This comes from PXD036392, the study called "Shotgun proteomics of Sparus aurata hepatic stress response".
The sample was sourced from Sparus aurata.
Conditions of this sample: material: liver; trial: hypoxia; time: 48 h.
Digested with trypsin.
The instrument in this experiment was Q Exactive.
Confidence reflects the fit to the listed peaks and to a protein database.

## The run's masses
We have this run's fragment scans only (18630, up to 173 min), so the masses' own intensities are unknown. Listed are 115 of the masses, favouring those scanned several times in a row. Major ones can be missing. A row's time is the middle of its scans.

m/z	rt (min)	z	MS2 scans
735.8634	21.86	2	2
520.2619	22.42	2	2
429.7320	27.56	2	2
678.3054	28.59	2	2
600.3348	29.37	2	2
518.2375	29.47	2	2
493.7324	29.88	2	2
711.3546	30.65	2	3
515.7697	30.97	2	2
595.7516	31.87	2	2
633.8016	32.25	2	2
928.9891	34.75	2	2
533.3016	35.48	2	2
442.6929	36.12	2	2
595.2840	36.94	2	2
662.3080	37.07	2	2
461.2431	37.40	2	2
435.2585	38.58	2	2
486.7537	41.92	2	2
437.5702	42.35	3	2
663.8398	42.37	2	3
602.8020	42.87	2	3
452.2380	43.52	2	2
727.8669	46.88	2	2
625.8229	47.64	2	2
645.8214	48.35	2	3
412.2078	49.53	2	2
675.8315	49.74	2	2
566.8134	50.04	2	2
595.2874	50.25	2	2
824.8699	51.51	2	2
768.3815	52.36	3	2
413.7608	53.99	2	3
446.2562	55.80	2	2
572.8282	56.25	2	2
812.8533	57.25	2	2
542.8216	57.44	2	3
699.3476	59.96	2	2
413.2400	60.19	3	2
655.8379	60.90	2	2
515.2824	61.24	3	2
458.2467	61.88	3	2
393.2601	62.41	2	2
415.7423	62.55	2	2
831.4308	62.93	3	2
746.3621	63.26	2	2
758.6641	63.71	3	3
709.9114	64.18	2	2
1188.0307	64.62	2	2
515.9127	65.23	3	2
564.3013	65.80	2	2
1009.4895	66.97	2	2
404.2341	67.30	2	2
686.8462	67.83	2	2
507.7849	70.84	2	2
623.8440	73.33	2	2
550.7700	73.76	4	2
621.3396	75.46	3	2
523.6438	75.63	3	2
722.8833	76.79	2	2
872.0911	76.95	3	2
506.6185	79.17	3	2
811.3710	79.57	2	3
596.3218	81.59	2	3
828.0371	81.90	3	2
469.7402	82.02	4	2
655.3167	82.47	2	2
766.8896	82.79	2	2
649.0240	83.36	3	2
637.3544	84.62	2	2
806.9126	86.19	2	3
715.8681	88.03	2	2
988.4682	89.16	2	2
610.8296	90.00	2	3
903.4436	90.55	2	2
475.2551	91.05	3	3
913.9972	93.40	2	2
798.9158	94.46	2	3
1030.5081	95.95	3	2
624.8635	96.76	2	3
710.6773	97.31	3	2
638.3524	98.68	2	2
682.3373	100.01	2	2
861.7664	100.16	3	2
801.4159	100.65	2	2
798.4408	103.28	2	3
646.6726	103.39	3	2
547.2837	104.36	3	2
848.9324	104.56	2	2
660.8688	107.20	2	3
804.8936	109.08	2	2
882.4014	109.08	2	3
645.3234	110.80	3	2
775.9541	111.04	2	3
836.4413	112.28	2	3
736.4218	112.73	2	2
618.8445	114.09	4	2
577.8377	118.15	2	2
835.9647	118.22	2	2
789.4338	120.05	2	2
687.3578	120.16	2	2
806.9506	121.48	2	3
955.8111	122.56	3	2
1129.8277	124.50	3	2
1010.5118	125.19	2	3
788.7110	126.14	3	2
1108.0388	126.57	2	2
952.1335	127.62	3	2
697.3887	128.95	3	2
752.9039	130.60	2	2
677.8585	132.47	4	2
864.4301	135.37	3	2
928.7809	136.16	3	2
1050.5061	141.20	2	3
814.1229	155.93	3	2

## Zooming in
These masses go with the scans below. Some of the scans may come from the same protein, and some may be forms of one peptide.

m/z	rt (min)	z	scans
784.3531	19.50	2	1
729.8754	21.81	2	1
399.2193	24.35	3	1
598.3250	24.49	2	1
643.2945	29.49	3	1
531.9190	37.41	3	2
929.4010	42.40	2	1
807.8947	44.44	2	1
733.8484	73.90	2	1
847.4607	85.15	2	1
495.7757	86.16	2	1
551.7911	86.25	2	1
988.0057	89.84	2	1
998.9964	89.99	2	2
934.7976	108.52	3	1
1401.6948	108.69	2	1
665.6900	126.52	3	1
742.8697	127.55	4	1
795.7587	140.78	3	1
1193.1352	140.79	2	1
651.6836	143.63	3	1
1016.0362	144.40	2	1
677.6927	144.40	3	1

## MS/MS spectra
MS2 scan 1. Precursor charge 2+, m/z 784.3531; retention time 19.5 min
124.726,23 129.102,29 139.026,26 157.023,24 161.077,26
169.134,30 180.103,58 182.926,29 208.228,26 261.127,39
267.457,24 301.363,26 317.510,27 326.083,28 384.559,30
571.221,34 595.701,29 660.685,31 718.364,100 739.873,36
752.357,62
Ions assigned:
| m/z | ion |
|---|---|
| 718.364 | y5 |
| 261.127 | b2 +IM[+15.9949] |
| 129.102 | y1-H2O |
| 752.357 | parent-CH4SO 2+ |
Ranked matches:
1. IM[+15.9949]QQMSDHRYDK (tentative)

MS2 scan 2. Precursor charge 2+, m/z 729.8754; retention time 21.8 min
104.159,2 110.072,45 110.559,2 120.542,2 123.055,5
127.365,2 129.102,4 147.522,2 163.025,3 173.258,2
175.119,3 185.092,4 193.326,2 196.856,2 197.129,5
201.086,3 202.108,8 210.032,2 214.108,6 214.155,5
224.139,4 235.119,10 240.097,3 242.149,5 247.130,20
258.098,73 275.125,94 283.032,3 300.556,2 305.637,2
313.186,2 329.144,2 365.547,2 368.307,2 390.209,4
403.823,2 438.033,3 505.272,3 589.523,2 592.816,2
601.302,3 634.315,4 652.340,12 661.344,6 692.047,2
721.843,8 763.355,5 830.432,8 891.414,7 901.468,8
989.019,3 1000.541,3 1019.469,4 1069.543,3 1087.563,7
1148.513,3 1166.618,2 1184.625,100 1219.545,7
Ions assigned:
| m/z | ion |
|---|---|
| 175.119 | y1 +R |
| 390.209 | y4 +GGT |
| 830.432 | y8 |
| 901.468 | y9 +A |
| 1000.541 | y10 +V |
| 1087.563 | y11 +S |
| 1184.625 | y12 +P |
| 592.816 | y12 2+ |
| 661.344 | y13 2+ +H |
| 275.125 | b2 +HH |
| 1069.543 | b10 |
| 1166.618 | y12-H2O |
| 652.340 | y13-H2O 2+ |
| 247.130 | a2 |
| 185.092 | PS internal |
| 235.119 | HP internal |
| 110.072 | imm H |
Ranked matches:
1. HHPSVAPTLEGGTR (firm)
Looks chimeric with: QLAEQQEEASTAR [z=2] - b2 242.149, b3 313.186, y5 505.272, y6 634.315, y7 763.355, y8 891.414, y9 1019.469, y10 1148.513

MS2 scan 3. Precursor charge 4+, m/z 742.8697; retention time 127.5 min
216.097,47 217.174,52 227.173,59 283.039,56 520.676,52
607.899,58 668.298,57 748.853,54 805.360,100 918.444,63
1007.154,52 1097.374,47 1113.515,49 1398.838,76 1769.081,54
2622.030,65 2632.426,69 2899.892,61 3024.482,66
Ions assigned:
| m/z | ion |
|---|---|
| 668.298 | y5 |
| 805.360 | y6 +H |
| 918.444 | y7 +L |
| 227.173 | b2 +II |
Ranked matches:
1. IIQLGDVNGHSFEQGINEVLHQDSYR (tentative)

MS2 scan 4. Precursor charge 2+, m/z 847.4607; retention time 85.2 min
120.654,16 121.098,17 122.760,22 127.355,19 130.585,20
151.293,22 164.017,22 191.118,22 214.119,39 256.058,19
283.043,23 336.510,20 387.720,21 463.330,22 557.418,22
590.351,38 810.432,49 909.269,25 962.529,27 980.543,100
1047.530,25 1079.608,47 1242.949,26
Ions assigned:
| m/z | ion |
|---|---|
| 590.351 | y5 |
| 810.432 | y7 +GY |
| 980.543 | y9 +GL |
| 1079.608 | y10 +V |
| 214.119 | b2 +VN |
| 962.529 | y9-H2O |
Ranked matches:
1. VNNSSLVGLGYTQTLK (good)

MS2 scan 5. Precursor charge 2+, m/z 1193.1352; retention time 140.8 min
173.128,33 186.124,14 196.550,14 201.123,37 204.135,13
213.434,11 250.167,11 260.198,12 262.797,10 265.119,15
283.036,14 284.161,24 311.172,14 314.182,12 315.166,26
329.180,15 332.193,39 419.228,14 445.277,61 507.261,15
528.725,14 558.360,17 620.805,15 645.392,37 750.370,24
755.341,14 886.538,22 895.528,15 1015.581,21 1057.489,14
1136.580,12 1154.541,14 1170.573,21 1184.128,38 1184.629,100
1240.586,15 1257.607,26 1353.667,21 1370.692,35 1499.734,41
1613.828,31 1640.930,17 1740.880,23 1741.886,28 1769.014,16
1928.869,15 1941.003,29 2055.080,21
Ions assigned:
| m/z | ion |
|---|---|
| 204.135 | y2 +GK |
| 332.193 | y3 +Q |
| 445.277 | y4 +L |
| 558.360 | y5 +L |
| 645.392 | y6 +S |
| 886.538 | y8 +LQ |
| 1015.581 | y9 +E |
| 1057.489 | b9 |
| 1170.573 | b10 +L |
| 1257.607 | b11 +S |
| 1370.692 | b12 +I |
| 1499.734 | b13 +E |
| 750.370 | b13 2+ |
| 1740.880 | b15 +LQ |
| 1941.003 | b17 +SL |
| 186.124 | y2-H2O |
| 314.182 | y3-H2O |
| 315.166 | y3-NH3 |
| 2055.080 | y18-H2O |
| 1240.586 | b11-NH3 |
| 1353.667 | b12-NH3 |
| 1184.128 | parent-H2O 2+ |
| 1184.629 | parent-NH3 2+ |
| 173.128 | LS-CO internal |
| 201.123 | LS internal |
| 311.172 | LQS-H2O internal |
| 329.180 | LQS internal |
| 1741.886 | b15 isotope |
Ranked matches:
1. QALESERNELSIELQSLLQGK (firm)

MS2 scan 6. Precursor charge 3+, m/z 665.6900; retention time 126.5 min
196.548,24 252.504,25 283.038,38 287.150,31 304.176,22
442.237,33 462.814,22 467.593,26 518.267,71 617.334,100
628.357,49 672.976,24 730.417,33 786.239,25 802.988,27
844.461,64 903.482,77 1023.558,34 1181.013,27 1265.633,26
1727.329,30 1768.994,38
Ions assigned:
| m/z | ion |
|---|---|
| 518.267 | y5 |
| 617.334 | y6 +V |
| 730.417 | y7 +I |
| 844.461 | y8 +N |
| 304.176 | b2 +FR |
| 628.357 | b5 +PNI |
| 903.482 | b7 +FQ |
| 1265.633 | b10 +FTN |
| 287.150 | b2-NH3 |
Ranked matches:
1. FRPNIFQFTNIVSNAAR (good)

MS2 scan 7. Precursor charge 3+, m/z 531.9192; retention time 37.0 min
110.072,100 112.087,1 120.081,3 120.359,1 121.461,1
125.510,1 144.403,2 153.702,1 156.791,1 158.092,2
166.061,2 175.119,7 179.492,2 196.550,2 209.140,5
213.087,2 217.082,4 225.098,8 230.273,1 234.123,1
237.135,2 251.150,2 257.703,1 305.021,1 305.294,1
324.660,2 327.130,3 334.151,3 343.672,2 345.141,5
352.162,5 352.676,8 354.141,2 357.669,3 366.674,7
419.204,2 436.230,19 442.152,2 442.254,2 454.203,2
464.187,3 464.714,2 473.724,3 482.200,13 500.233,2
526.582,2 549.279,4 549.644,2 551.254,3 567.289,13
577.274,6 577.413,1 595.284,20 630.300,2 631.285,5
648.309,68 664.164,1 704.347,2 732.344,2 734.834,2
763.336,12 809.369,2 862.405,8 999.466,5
Ions assigned:
| m/z | ion |
|---|---|
| 175.119 | y1 +R |
| 436.230 | y3 +NF |
| 551.254 | y4 +D |
| 648.309 | y5 +P |
| 324.660 | y5 2+ |
| 763.336 | y6 +D |
| 862.405 | y7 +V |
| 999.466 | y8 +H |
| 500.233 | y8 2+ |
| 225.098 | b2 +HS |
| 354.141 | b3 +E |
| 482.200 | b4 +Q |
| 595.284 | b5 +I |
| 732.344 | b6 +H |
| 366.674 | b6 2+ |
| 473.724 | b8 2+ +VD |
| 158.092 | y1-NH3 |
| 419.204 | y3-NH3 |
| 630.300 | y5-H2O |
| 631.285 | y5-NH3 |
| 464.187 | b4-H2O |
| 577.274 | b5-H2O |
| 357.669 | b6-H2O 2+ |
| 464.714 | b8-H2O 2+ |
| 454.203 | a4 |
| 567.289 | a5 |
| 704.347 | a6 |
| 209.140 | HV-CO internal |
| 213.087 | DP internal |
| 217.082 | SE internal |
| 237.135 | HV internal |
| 251.150 | IH internal |
| 327.130 | PDN internal |
| 345.141 | SEQ internal |
| 352.162 | HVD internal |
| 110.072 | imm H |
| 112.087 | imm R-NH3 |
| 120.081 | imm F |
Ranked matches:
1. HSEQIHVDPDNFR (firm)

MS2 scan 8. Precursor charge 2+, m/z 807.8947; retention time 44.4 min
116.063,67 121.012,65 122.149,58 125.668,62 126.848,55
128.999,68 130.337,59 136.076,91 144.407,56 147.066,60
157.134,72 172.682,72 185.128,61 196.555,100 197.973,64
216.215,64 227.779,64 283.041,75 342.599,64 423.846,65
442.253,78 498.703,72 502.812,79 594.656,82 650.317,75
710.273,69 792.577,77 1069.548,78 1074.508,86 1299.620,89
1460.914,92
Ions assigned:
| m/z | ion |
|---|---|
| 1074.508 | y12 |
| 1299.620 | y14 +PQ |
| 650.317 | y14 2+ |
| 185.128 | b2 +AI |
| 157.134 | a2 |
Ranked matches:
1. AIMPQAAEEASGPSGAK (tentative)

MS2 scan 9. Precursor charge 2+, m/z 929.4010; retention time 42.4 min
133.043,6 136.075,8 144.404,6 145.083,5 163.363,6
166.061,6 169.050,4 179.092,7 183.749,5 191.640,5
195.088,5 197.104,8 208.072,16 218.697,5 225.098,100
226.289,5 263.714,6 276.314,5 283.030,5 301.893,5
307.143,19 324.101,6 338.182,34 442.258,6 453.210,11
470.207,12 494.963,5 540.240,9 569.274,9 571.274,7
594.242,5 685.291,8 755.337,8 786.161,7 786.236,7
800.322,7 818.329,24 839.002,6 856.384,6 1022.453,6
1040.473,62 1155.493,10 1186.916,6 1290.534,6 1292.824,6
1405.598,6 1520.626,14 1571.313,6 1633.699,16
Ions assigned:
| m/z | ion |
|---|---|
| 307.143 | y2 +C[+57.0215]K |
| 470.207 | y3 +Y |
| 569.274 | y4 +V |
| 755.337 | y6 +GE |
| 856.384 | y7 +T |
| 1040.473 | y9 +PS |
| 1155.493 | y10 +D |
| 1405.598 | y12 +SY |
| 1520.626 | y13 +D |
| 1633.699 | y14 +I |
| 225.098 | b2 +SH |
| 338.182 | b3 +I |
| 453.210 | b4 +D |
| 540.240 | b5 +S |
| 818.329 | b7 +YD |
| 1022.453 | y9-H2O |
| 685.291 | b6-H2O |
| 800.322 | b7-H2O |
| 197.104 | a2 |
| 324.101 | YC[+57.0215] internal |
| 571.274 | PSTGEV internal |
| 133.043 | imm C(cam) |
| 136.075 | imm Y |
Ranked matches:
1. SHIDSYDPSTGEVYC[+57.0215]K (firm)

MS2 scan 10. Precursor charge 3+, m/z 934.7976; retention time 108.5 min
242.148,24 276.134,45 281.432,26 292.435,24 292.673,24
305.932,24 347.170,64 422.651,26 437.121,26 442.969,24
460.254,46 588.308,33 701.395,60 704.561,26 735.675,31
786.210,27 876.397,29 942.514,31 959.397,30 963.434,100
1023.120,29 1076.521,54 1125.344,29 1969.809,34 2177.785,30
Ions assigned:
| m/z | ion |
|---|---|
| 876.397 | y8 |
| 963.434 | y9 +S |
| 1076.521 | y10 +I |
| 276.134 | b2 +FQ |
| 347.170 | b3 +A |
| 460.254 | b4 +L |
| 588.308 | b5 +Q |
| 701.395 | b6 +I |
| 242.148 | LQ internal |
Ranked matches:
1. FQALQIPEPVDTQTSAISAQEAESNK (good)

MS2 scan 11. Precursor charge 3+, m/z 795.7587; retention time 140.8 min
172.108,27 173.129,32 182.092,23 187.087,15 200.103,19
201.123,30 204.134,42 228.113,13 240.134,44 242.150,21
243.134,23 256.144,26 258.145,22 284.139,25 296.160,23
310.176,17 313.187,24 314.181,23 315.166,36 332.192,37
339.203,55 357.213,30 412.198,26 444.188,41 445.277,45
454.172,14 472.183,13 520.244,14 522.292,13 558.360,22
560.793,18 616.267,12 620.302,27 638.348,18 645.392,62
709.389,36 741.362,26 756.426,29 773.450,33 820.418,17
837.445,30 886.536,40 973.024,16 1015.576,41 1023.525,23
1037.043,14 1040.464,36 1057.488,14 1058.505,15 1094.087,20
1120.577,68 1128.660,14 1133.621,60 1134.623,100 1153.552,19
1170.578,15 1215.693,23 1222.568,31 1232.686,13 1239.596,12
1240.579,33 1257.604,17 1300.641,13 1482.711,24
Same neutral mass as scan 5, at another charge and at about the same time. The peaks in common include that scan's b11, y2, y3, y4, y5, y6, y8 and y9.
Ions assigned:
| m/z | ion |
|---|---|
| 204.134 | y2 +GK |
| 332.192 | y3 +Q |
| 445.277 | y4 +L |
| 558.360 | y5 +L |
| 645.392 | y6 +S |
| 773.450 | y7 +Q |
| 886.536 | y8 +L |
| 1015.576 | y9 +E |
| 1128.660 | y10 +I |
| 1215.693 | y11 +S |
| 1037.043 | y18 2+ |
| 200.103 | b2 +QA |
| 313.187 | b3 +L |
| 1057.488 | b9 |
| 1170.578 | b10 +L |
| 1257.604 | b11 +S |
| 314.181 | y3-H2O |
| 315.166 | y3-NH3 |
| 756.426 | y7-NH3 |
| 182.092 | b2-H2O |
| 296.160 | b3-NH3 |
| 1040.464 | b9-NH3 |
| 520.244 | b9-H2O 2+ |
| 1153.552 | b10-NH3 |
| 1239.596 | b11-H2O |
| 1240.579 | b11-NH3 |
| 620.302 | b11-H2O 2+ |
| 1482.711 | b13-NH3 |
| 741.362 | b13-H2O 2+ |
| 172.108 | a2 |
| 173.129 | LS-CO internal |
| 201.123 | LS internal |
| 242.150 | LQ internal |
| 243.134 | LE internal |
Ranked matches:
1. QALESERNELSIELQSLLQGK (firm)
Looks chimeric with: GVTVVPNLTSVLFDK [z=2] - b3 258.145, b4 357.213, y4 522.292, y10 1133.621, y11 1232.686

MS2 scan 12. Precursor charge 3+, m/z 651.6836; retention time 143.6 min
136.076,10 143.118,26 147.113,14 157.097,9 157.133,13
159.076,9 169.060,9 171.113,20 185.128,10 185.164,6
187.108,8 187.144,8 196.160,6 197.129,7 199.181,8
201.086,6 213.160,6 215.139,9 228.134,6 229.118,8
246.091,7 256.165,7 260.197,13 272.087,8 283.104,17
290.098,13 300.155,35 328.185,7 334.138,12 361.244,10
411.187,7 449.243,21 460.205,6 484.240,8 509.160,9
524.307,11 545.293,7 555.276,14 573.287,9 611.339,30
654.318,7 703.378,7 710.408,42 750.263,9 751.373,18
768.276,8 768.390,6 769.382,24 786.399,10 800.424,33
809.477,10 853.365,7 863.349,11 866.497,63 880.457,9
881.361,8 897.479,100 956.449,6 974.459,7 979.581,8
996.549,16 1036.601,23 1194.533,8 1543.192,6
Ions assigned:
| m/z | ion |
|---|---|
| 147.113 | y1 +K |
| 260.197 | y2 +L |
| 361.244 | y3 +T |
| 524.307 | y4 +Y |
| 611.339 | y5 +S |
| 710.408 | y6 +V |
| 809.477 | y7 +V |
| 866.497 | y8 +G |
| 979.581 | y9 +I |
| 1036.601 | y10 +G |
| 171.113 | b2 +VA |
| 460.205 | b5 +SSD |
| 573.287 | b6 +L |
| 786.399 | b8 +VN |
| 974.459 | b10 +MG |
| 555.276 | b6-H2O |
| 768.390 | b8-H2O |
| 956.449 | b10-H2O |
| 143.118 | a2 |
| 545.293 | a6 |
| 157.097 | GV internal |
| 159.076 | AS internal |
| 185.164 | LV-CO internal |
| 187.108 | VS internal |
| 187.144 | TL-CO internal |
| 197.129 | TL-H2O internal |
| 213.160 | LV internal |
| 215.139 | TL internal |
| 228.134 | GIG internal |
| 229.118 | DL internal |
| 246.091 | NM internal |
| 256.165 | GVV internal |
| 272.087 | SSD-H2O internal |
| 290.098 | SSD internal |
| 328.185 | DLV internal |
| 136.076 | imm Y |
Ranked matches:
1. VASSDLVNMGIGVVSYTLK (firm)

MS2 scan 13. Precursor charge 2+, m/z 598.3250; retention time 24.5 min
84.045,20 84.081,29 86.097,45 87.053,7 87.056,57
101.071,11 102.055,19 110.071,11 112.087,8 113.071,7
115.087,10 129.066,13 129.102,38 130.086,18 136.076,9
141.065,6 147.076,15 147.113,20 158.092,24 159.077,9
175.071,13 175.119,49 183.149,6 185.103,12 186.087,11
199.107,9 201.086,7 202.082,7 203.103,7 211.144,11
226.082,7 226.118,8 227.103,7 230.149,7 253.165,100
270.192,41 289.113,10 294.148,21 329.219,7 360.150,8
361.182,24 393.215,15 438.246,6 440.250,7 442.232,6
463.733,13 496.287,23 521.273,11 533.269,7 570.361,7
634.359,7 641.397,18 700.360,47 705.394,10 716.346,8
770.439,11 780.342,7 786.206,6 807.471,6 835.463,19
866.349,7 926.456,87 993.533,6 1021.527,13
Ions assigned:
| m/z | ion |
|---|---|
| 175.119 | y1 +R |
| 361.182 | y3 +GE |
| 700.360 | y6 +PLE |
| 926.456 | y8 +PE |
| 463.733 | y8 2+ |
| 270.192 | b2 +IR |
| 496.287 | b4 +PE |
| 835.463 | b7 +PLE |
| 1021.527 | b9 +GE |
| 158.092 | y1-NH3 |
| 533.269 | y9-NH3 2+ |
| 253.165 | b2-NH3 |
| 807.471 | a7 |
| 993.533 | a9 |
| 183.149 | PL-CO internal |
| 199.107 | PE-CO internal |
| 211.144 | PL internal |
| 227.103 | PE internal |
| 84.045 | imm E-H2O |
| 86.097 | imm L/I |
| 102.055 | imm E |
| 112.087 | imm R-NH3 |
Ranked matches:
1. IRPEPLEGER (good)
Looks chimeric with: SSNAEAIQVM[+15.9949]K [z=2] - y1 147.113, b2 175.071, b3 289.113, y2 294.148, b4 360.150, y3 393.215, y4 521.273, y5 634.359, y6 705.394

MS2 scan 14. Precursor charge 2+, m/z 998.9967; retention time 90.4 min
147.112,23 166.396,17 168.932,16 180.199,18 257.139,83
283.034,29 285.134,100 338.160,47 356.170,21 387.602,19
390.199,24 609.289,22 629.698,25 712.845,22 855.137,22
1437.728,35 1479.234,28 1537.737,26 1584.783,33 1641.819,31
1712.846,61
Ions assigned:
| m/z | ion |
|---|---|
| 147.112 | y1 +K |
| 1437.728 | y14 |
| 1584.783 | y15 +F |
| 1641.819 | y16 +G |
| 1712.846 | y17 +A |
| 285.134 | b2 +HF |
| 356.170 | b3 +A |
| 609.289 | b12 2+ |
| 338.160 | b3-H2O |
| 257.139 | a2 |
Ranked matches:
1. HFAGFGNISTNAAIIANEK with a sodium ion in place of a proton (+21.982 Da); the site is not settled (tentative)

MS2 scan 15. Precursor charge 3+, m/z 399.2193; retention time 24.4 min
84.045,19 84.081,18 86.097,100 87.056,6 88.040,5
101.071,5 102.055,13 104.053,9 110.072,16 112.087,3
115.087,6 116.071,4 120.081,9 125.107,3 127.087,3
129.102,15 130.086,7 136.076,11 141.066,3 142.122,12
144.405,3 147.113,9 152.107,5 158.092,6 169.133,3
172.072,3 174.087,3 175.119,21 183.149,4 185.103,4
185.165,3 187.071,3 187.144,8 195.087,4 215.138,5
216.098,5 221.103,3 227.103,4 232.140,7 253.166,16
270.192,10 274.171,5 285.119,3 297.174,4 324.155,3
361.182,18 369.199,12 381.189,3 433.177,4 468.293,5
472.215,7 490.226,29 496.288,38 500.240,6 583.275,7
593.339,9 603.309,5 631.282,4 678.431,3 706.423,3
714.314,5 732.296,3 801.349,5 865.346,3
The same neutral mass as scan 13, in a different charge state and at about the same time. Shared peaks include scan 13's b2, b4, y1 and y3.
Ions assigned:
| m/z | ion |
|---|---|
| 175.119 | y1 +R |
| 361.182 | y3 +GE |
| 490.226 | y4 +E |
| 603.309 | y5 +L |
| 270.192 | b2 +IR |
| 496.288 | b4 +PE |
| 593.339 | b5 +P |
| 297.174 | b5 2+ |
| 706.423 | b6 +L |
| 158.092 | y1-NH3 |
| 472.215 | y4-H2O |
| 253.166 | b2-NH3 |
| 127.087 | b2-NH3 2+ |
| 468.293 | a4 |
| 678.431 | a6 |
| 187.071 | EG internal |
| 227.103 | PE internal |
| 324.155 | PEP internal |
| 84.045 | imm E-H2O |
| 86.097 | imm L/I |
| 102.055 | imm E |
| 112.087 | imm R-NH3 |
Ranked matches:
1. IRPEPLEGER (firm)

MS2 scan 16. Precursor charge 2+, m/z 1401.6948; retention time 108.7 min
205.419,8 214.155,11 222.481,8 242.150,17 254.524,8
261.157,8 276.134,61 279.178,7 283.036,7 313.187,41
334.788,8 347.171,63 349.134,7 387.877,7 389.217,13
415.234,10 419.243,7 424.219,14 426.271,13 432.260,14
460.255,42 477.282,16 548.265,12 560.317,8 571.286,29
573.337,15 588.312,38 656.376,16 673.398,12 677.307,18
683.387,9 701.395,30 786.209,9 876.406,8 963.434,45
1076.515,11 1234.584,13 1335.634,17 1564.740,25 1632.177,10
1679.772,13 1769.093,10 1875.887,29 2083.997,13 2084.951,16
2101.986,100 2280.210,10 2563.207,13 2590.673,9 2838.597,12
The same neutral mass as scan 10, at another charge and at about the same time. Shared peaks include scan 10's b2, b3, b4, b5, b6, y8, y9 and y10.
Ions assigned:
| m/z | ion |
|---|---|
| 261.157 | y2 +NK |
| 548.265 | y5 +AES |
| 677.307 | y6 +E |
| 876.406 | y8 +AQ |
| 963.434 | y9 +S |
| 1076.515 | y10 +I |
| 1234.584 | y12 +SA |
| 1335.634 | y13 +T |
| 1564.740 | y15 +TQ |
| 1679.772 | y16 +D |
| 1875.887 | y18 +PV |
| 2101.986 | y20 +PE |
| 276.134 | b2 +FQ |
| 347.171 | b3 +A |
| 460.255 | b4 +L |
| 588.312 | b5 +Q |
| 701.395 | b6 +I |
| 2084.951 | y20-NH3 |
| 571.286 | b5-NH3 |
| 683.387 | b6-H2O |
| 432.260 | a4 |
| 560.317 | a5 |
| 673.398 | a6 |
| 214.155 | LQ-CO internal |
| 242.150 | LQ internal |
| 313.187 | QAL internal |
| 426.271 | ALQI internal |
Ranked matches:
1. FQALQIPEPVDTQTSAISAQEAESNK (firm)

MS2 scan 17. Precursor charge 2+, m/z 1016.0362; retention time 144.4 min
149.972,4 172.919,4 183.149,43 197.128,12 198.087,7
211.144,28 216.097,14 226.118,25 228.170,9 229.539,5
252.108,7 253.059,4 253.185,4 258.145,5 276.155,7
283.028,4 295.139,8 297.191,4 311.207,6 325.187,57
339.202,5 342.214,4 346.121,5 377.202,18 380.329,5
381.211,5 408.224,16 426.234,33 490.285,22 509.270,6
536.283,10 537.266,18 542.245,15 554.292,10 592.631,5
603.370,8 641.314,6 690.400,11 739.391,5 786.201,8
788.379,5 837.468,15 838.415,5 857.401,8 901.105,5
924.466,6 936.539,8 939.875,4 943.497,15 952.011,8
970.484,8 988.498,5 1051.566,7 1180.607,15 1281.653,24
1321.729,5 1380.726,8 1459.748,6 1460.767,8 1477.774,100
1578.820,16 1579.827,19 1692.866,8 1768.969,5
Ions assigned:
| m/z | ion |
|---|---|
| 276.155 | y2 +EK |
| 377.202 | y3 +T |
| 490.285 | y4 +L |
| 603.370 | y5 +I |
| 690.400 | y6 +S |
| 837.468 | y7 +F |
| 936.539 | y8 +V |
| 1051.566 | y9 +D |
| 1180.607 | y10 +E |
| 1281.653 | y11 +T |
| 1380.726 | y12 +V |
| 1477.774 | y13 +P |
| 739.391 | y13 2+ |
| 1578.820 | y14 +T |
| 1692.866 | y15 +N |
| 952.011 | y17 2+ +PL |
| 226.118 | b3 +GAP |
| 339.202 | b4 +L |
| 554.292 | b6 +NT |
| 258.145 | y2-H2O |
| 838.415 | y15-NH3 2+ |
| 943.497 | y17-NH3 2+ |
| 536.283 | b6-H2O |
| 537.266 | b6-NH3 |
| 311.207 | a4 |
| 183.149 | PL-CO internal |
| 197.128 | PV internal |
| 198.087 | NT-H2O internal |
| 211.144 | PL internal |
| 216.097 | NT internal |
| 325.187 | PLN internal |
| 346.121 | TED internal |
| 426.234 | PLNT internal |
| 542.245 | PVTED internal |
| 641.314 | PVTEDV internal |
| 1579.827 | y14 isotope |
Ranked matches:
1. GAPLNTPVTEDVFSILTEK (firm)

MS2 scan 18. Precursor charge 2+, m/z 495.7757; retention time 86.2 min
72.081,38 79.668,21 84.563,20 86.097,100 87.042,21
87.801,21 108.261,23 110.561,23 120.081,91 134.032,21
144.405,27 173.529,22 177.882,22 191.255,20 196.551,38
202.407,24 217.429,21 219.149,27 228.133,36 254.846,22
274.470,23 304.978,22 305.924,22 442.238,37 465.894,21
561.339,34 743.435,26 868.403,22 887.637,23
Ions assigned:
| m/z | ion |
|---|---|
| 561.339 | y5 |
| 228.133 | b2 +IN |
| 86.097 | imm L/I |
| 120.081 | imm F |
Ranked matches:
1. INMAPFGIK (good)

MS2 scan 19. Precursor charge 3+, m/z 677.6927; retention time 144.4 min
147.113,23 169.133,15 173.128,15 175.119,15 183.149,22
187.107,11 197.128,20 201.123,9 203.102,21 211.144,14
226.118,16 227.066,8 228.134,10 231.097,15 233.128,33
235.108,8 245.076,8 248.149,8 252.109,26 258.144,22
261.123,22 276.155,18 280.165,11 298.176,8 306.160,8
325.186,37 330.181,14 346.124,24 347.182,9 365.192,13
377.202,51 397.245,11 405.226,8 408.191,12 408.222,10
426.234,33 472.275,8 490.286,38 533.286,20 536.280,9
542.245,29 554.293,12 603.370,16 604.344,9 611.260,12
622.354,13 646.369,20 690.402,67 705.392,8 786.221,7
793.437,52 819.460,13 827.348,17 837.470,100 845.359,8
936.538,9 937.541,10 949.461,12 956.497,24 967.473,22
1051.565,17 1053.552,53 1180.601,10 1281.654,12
Same neutral mass as scan 17, at another charge and at about the same time. Recurring here: that scan's y4, y5, y6, y7, y8, y9, y10 and y11.
Ions assigned:
| m/z | ion |
|---|---|
| 147.113 | y1 +K |
| 276.155 | y2 +E |
| 377.202 | y3 +T |
| 490.286 | y4 +L |
| 603.370 | y5 +I |
| 690.402 | y6 +S |
| 837.470 | y7 +F |
| 936.538 | y8 +V |
| 1051.565 | y9 +D |
| 1180.601 | y10 +E |
| 1281.654 | y11 +T |
| 226.118 | b3 +GAP |
| 554.293 | b6 +LNT |
| 258.144 | y2-H2O |
| 472.275 | y4-H2O |
| 819.460 | y7-H2O |
| 536.280 | b6-H2O |
| 280.165 | TPV-H2O internal |
| 298.176 | TPV internal |
| 325.186 | PLN internal |
| 346.124 | TED internal |
| 426.234 | PLNT internal |
| 542.245 | PVTED internal |
| 622.354 | PLNTPV internal |
| 937.541 | y8 isotope |
Ranked matches:
1. GAPLNTPVTEDVFSILTEK (firm)

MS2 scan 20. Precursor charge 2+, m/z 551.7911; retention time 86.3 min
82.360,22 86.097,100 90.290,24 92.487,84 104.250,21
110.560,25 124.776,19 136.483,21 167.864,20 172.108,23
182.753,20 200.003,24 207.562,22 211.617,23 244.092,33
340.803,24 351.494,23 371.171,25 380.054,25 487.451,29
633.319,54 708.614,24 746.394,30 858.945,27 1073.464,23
Ions assigned:
| m/z | ion |
|---|---|
| 633.319 | y5 |
| 746.394 | y6 +L |
| 244.092 | b2 +EN |
| 86.097 | imm L/I |
Ranked matches:
1. ENLLEEVTR (good)

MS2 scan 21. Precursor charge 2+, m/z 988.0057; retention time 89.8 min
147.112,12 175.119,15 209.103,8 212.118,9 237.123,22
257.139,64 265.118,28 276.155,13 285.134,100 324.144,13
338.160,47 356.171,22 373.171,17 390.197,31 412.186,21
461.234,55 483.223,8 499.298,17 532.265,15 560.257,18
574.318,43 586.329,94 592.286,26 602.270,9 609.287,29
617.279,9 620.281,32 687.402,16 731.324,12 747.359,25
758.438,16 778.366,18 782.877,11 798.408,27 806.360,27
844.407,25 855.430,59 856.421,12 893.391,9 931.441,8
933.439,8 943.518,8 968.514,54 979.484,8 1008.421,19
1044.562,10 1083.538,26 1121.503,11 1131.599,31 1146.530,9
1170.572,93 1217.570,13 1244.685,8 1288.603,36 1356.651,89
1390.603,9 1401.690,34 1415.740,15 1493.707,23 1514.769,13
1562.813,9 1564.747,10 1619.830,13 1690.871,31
Ions assigned:
| m/z | ion |
|---|---|
| 147.112 | y1 +K |
| 276.155 | y2 +E |
| 390.197 | y3 +N |
| 461.234 | y4 +A |
| 574.318 | y5 +I |
| 687.402 | y6 +I |
| 758.438 | y7 +A |
| 943.518 | y9 +NA |
| 1044.562 | y10 +T |
| 1131.599 | y11 +S |
| 1244.685 | y12 +I |
| 1415.740 | y14 +GN |
| 1562.813 | y15 +F |
| 1619.830 | y16 +G |
| 1690.871 | y17 +A |
| 285.134 | b2 +HF |
| 356.171 | b3 +A |
| 560.257 | b5 +GF |
| 617.279 | b6 +G |
| 731.324 | b7 +N |
| 844.407 | b8 +I |
| 931.441 | b9 +S |
| 1146.530 | b11 +TN |
| 1217.570 | b12 +A |
| 609.287 | b12 2+ |
| 1288.603 | b13 +A |
| 1401.690 | b14 +I |
| 1514.769 | b15 +I |
| 373.171 | y3-NH3 |
| 338.160 | b3-H2O |
| 257.139 | a2 |
| 532.265 | a5 |
| 979.484 | parent-NH3 2+ |
Ranked matches:
1. HFAGFGNISTNAAIIANEK (firm)
Looks chimeric with: TYFAHWSDLGPDSPQVR [z=2] - y1 175.119, b2 265.118, b3 412.186, b4 483.223, y4 499.298, y5 586.329, b5 620.281, y7 798.408, b6 806.360, y8 855.430, b7 893.391, y9 968.514, b8 1008.421, y10 1083.538, b9 1121.503, y11 1170.572, y12 1356.651, b12 1390.603, y13 1493.707, y14 1564.747

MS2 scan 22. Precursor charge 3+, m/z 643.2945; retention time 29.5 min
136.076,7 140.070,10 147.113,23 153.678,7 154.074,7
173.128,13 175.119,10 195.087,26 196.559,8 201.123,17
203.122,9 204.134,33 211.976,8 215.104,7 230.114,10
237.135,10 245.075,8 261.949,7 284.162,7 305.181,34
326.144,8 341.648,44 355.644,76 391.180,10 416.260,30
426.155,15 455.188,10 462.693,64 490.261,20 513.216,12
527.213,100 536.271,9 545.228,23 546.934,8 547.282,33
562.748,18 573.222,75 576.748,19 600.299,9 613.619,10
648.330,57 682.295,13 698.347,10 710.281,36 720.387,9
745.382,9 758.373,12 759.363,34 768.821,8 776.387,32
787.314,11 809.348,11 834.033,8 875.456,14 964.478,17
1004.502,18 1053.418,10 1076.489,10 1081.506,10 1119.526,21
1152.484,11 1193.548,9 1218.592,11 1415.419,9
Ions assigned:
| m/z | ion |
|---|---|
| 147.113 | y1 +K |
| 204.134 | y2 +G |
| 305.181 | y3 +T |
| 490.261 | y6 +GGA |
| 547.282 | y7 +G |
| 648.330 | y8 +T |
| 776.387 | y9 +Q |
| 875.456 | y10 +V |
| 1004.502 | y11 +E |
| 1119.526 | y12 +D |
| 1218.592 | y13 +V |
| 195.087 | b2 +HG |
| 426.155 | b4 +C[+57.0215]A |
| 573.222 | b5 +F |
| 710.281 | b6 +H |
| 355.644 | b6 2+ |
| 809.348 | b7 +V |
| 462.693 | b8 2+ +D |
| 1053.418 | b9 +E |
| 527.213 | b9 2+ |
| 1152.484 | b10 +V |
| 576.748 | b10 2+ |
| 758.373 | y9-H2O |
| 759.363 | y9-NH3 |
| 682.295 | b12-H2O 2+ |
| 545.228 | a5 |
| 215.104 | VD internal |
| 230.114 | QT internal |
| 237.135 | HV internal |
| 245.075 | DE internal |
Ranked matches:
1. HGC[+57.0215]AFHVDEVQTGGGATGK (firm)

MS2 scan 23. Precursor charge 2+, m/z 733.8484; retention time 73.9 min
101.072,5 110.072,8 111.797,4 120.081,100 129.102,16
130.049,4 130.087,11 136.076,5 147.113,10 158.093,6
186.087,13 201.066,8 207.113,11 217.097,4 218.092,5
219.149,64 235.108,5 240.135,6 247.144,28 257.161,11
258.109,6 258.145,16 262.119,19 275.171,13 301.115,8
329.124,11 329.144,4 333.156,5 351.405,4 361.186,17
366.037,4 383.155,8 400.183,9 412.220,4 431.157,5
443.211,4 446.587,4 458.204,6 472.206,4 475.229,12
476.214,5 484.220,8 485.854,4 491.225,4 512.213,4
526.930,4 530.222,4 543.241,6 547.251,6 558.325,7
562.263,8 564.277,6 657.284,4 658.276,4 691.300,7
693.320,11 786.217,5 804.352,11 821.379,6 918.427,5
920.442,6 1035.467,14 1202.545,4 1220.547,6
Ions assigned:
| m/z | ion |
|---|---|
| 147.113 | y1 +K |
| 275.171 | y2 +Q |
| 564.277 | y4 +AW[+31.9898] |
| 693.320 | y5 +E |
| 821.379 | y6 +Q |
| 920.442 | y7 +V |
| 1035.467 | y8 +D |
| 1220.547 | y10 +NA |
| 247.144 | b2 +VF |
| 361.186 | b3 +N |
| 547.251 | b5 +AD |
| 129.102 | y1-H2O |
| 130.087 | y1-NH3 |
| 257.161 | y2-H2O |
| 258.145 | y2-NH3 |
| 475.229 | y3-H2O |
| 476.214 | y3-NH3 |
| 804.352 | y6-NH3 |
| 1202.545 | y10-H2O |
| 530.222 | b5-NH3 |
| 219.149 | a2 |
| 158.093 | NA-CO internal |
| 186.087 | NA internal |
| 258.109 | QE internal |
| 262.119 | FN internal |
| 301.115 | NAD internal |
| 329.144 | QEA internal |
| 333.156 | FNA internal |
| 400.183 | NADV internal |
| 472.206 | DVQE internal |
| 101.072 | imm Q |
| 120.081 | imm F |
Ranked matches:
1. VFNADVQEAW[+31.9898]QK (good)

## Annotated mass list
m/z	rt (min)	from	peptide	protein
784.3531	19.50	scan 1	IM[+15.9949]QQMSDHRYDK (uncertain)	DDAH1, if the peptide is right
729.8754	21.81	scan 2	HHPSVAPTLEGGTR	ETFDH
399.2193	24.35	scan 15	IRPEPLEGER	ACOT11
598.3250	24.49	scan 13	IRPEPLEGER	ACOT11
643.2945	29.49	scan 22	HGC[+57.0215]AFHVDEVQTGGGATGK	ABAT
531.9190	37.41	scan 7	HSEQIHVDPDNFR	HBE1
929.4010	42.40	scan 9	SHIDSYDPSTGEVYC[+57.0215]K	ALDH8A1
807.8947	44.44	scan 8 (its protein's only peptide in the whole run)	AIMPQAAEEASGPSGAK (uncertain)	SPTB, if the peptide is right (rests on one peptide)
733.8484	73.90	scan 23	VFNADVQEAW[+31.9898]QK	a variant or close relative of HBE1
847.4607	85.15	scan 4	VNNSSLVGLGYTQTLK	VDAC1
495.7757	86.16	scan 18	INMAPFGIK	DHRS9
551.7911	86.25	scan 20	ENLLEEVTR	ABAT
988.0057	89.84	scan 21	HFAGFGNISTNAAIIANEK	HBE1
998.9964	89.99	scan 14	HFAGFGNISTNAAIIANEK with a sodium ion in place of a proton (+21.982 Da) (unlocalised) (only a guess)	HBE1, if the peptide is right
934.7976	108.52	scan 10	FQALQIPEPVDTQTSAISAQEAESNK	ATP synthase subunit d, mitochondrial (A0A671TY78)
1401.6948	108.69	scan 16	FQALQIPEPVDTQTSAISAQEAESNK	ATP synthase subunit d, mitochondrial (A0A671TY78)
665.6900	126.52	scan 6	FRPNIFQFTNIVSNAAR	ISOC2
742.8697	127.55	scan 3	IIQLGDVNGHSFEQGINEVLHQDSYR (uncertain)	UDP glucuronosyltransferase 5 family, polypeptide D1 (A0A671WMS2), if the peptide is right
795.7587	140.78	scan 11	QALESERNELSIELQSLLQGK	MYH9
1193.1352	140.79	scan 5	QALESERNELSIELQSLLQGK	MYH9
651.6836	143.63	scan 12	VASSDLVNMGIGVVSYTLK	FLOT1
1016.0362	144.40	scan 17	GAPLNTPVTEDVFSILTEK	ETFDH
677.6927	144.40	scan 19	GAPLNTPVTEDVFSILTEK	ETFDH

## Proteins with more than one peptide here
- Scans 2, 17 and 19: 2 peptides of Electron transfer flavoprotein-ubiquinone oxidoreductase (ETFDH, A0A671VQ53). These scans cover residues 147-165 and 357-370 of its 629 residues.
- Scans 7, 21 and 23: 3 peptides of Ba1 globin, like (HBE1, A0A671UR14) or of its close relatives. Scan 14 may belong here too.
- Scans 20 and 22: 2 peptides of 4-aminobutyrate aminotransferase, mitochondrial (ABAT, A0A671UYV3). These scans cover residues 319-337 and 402-410 of its 512 residues.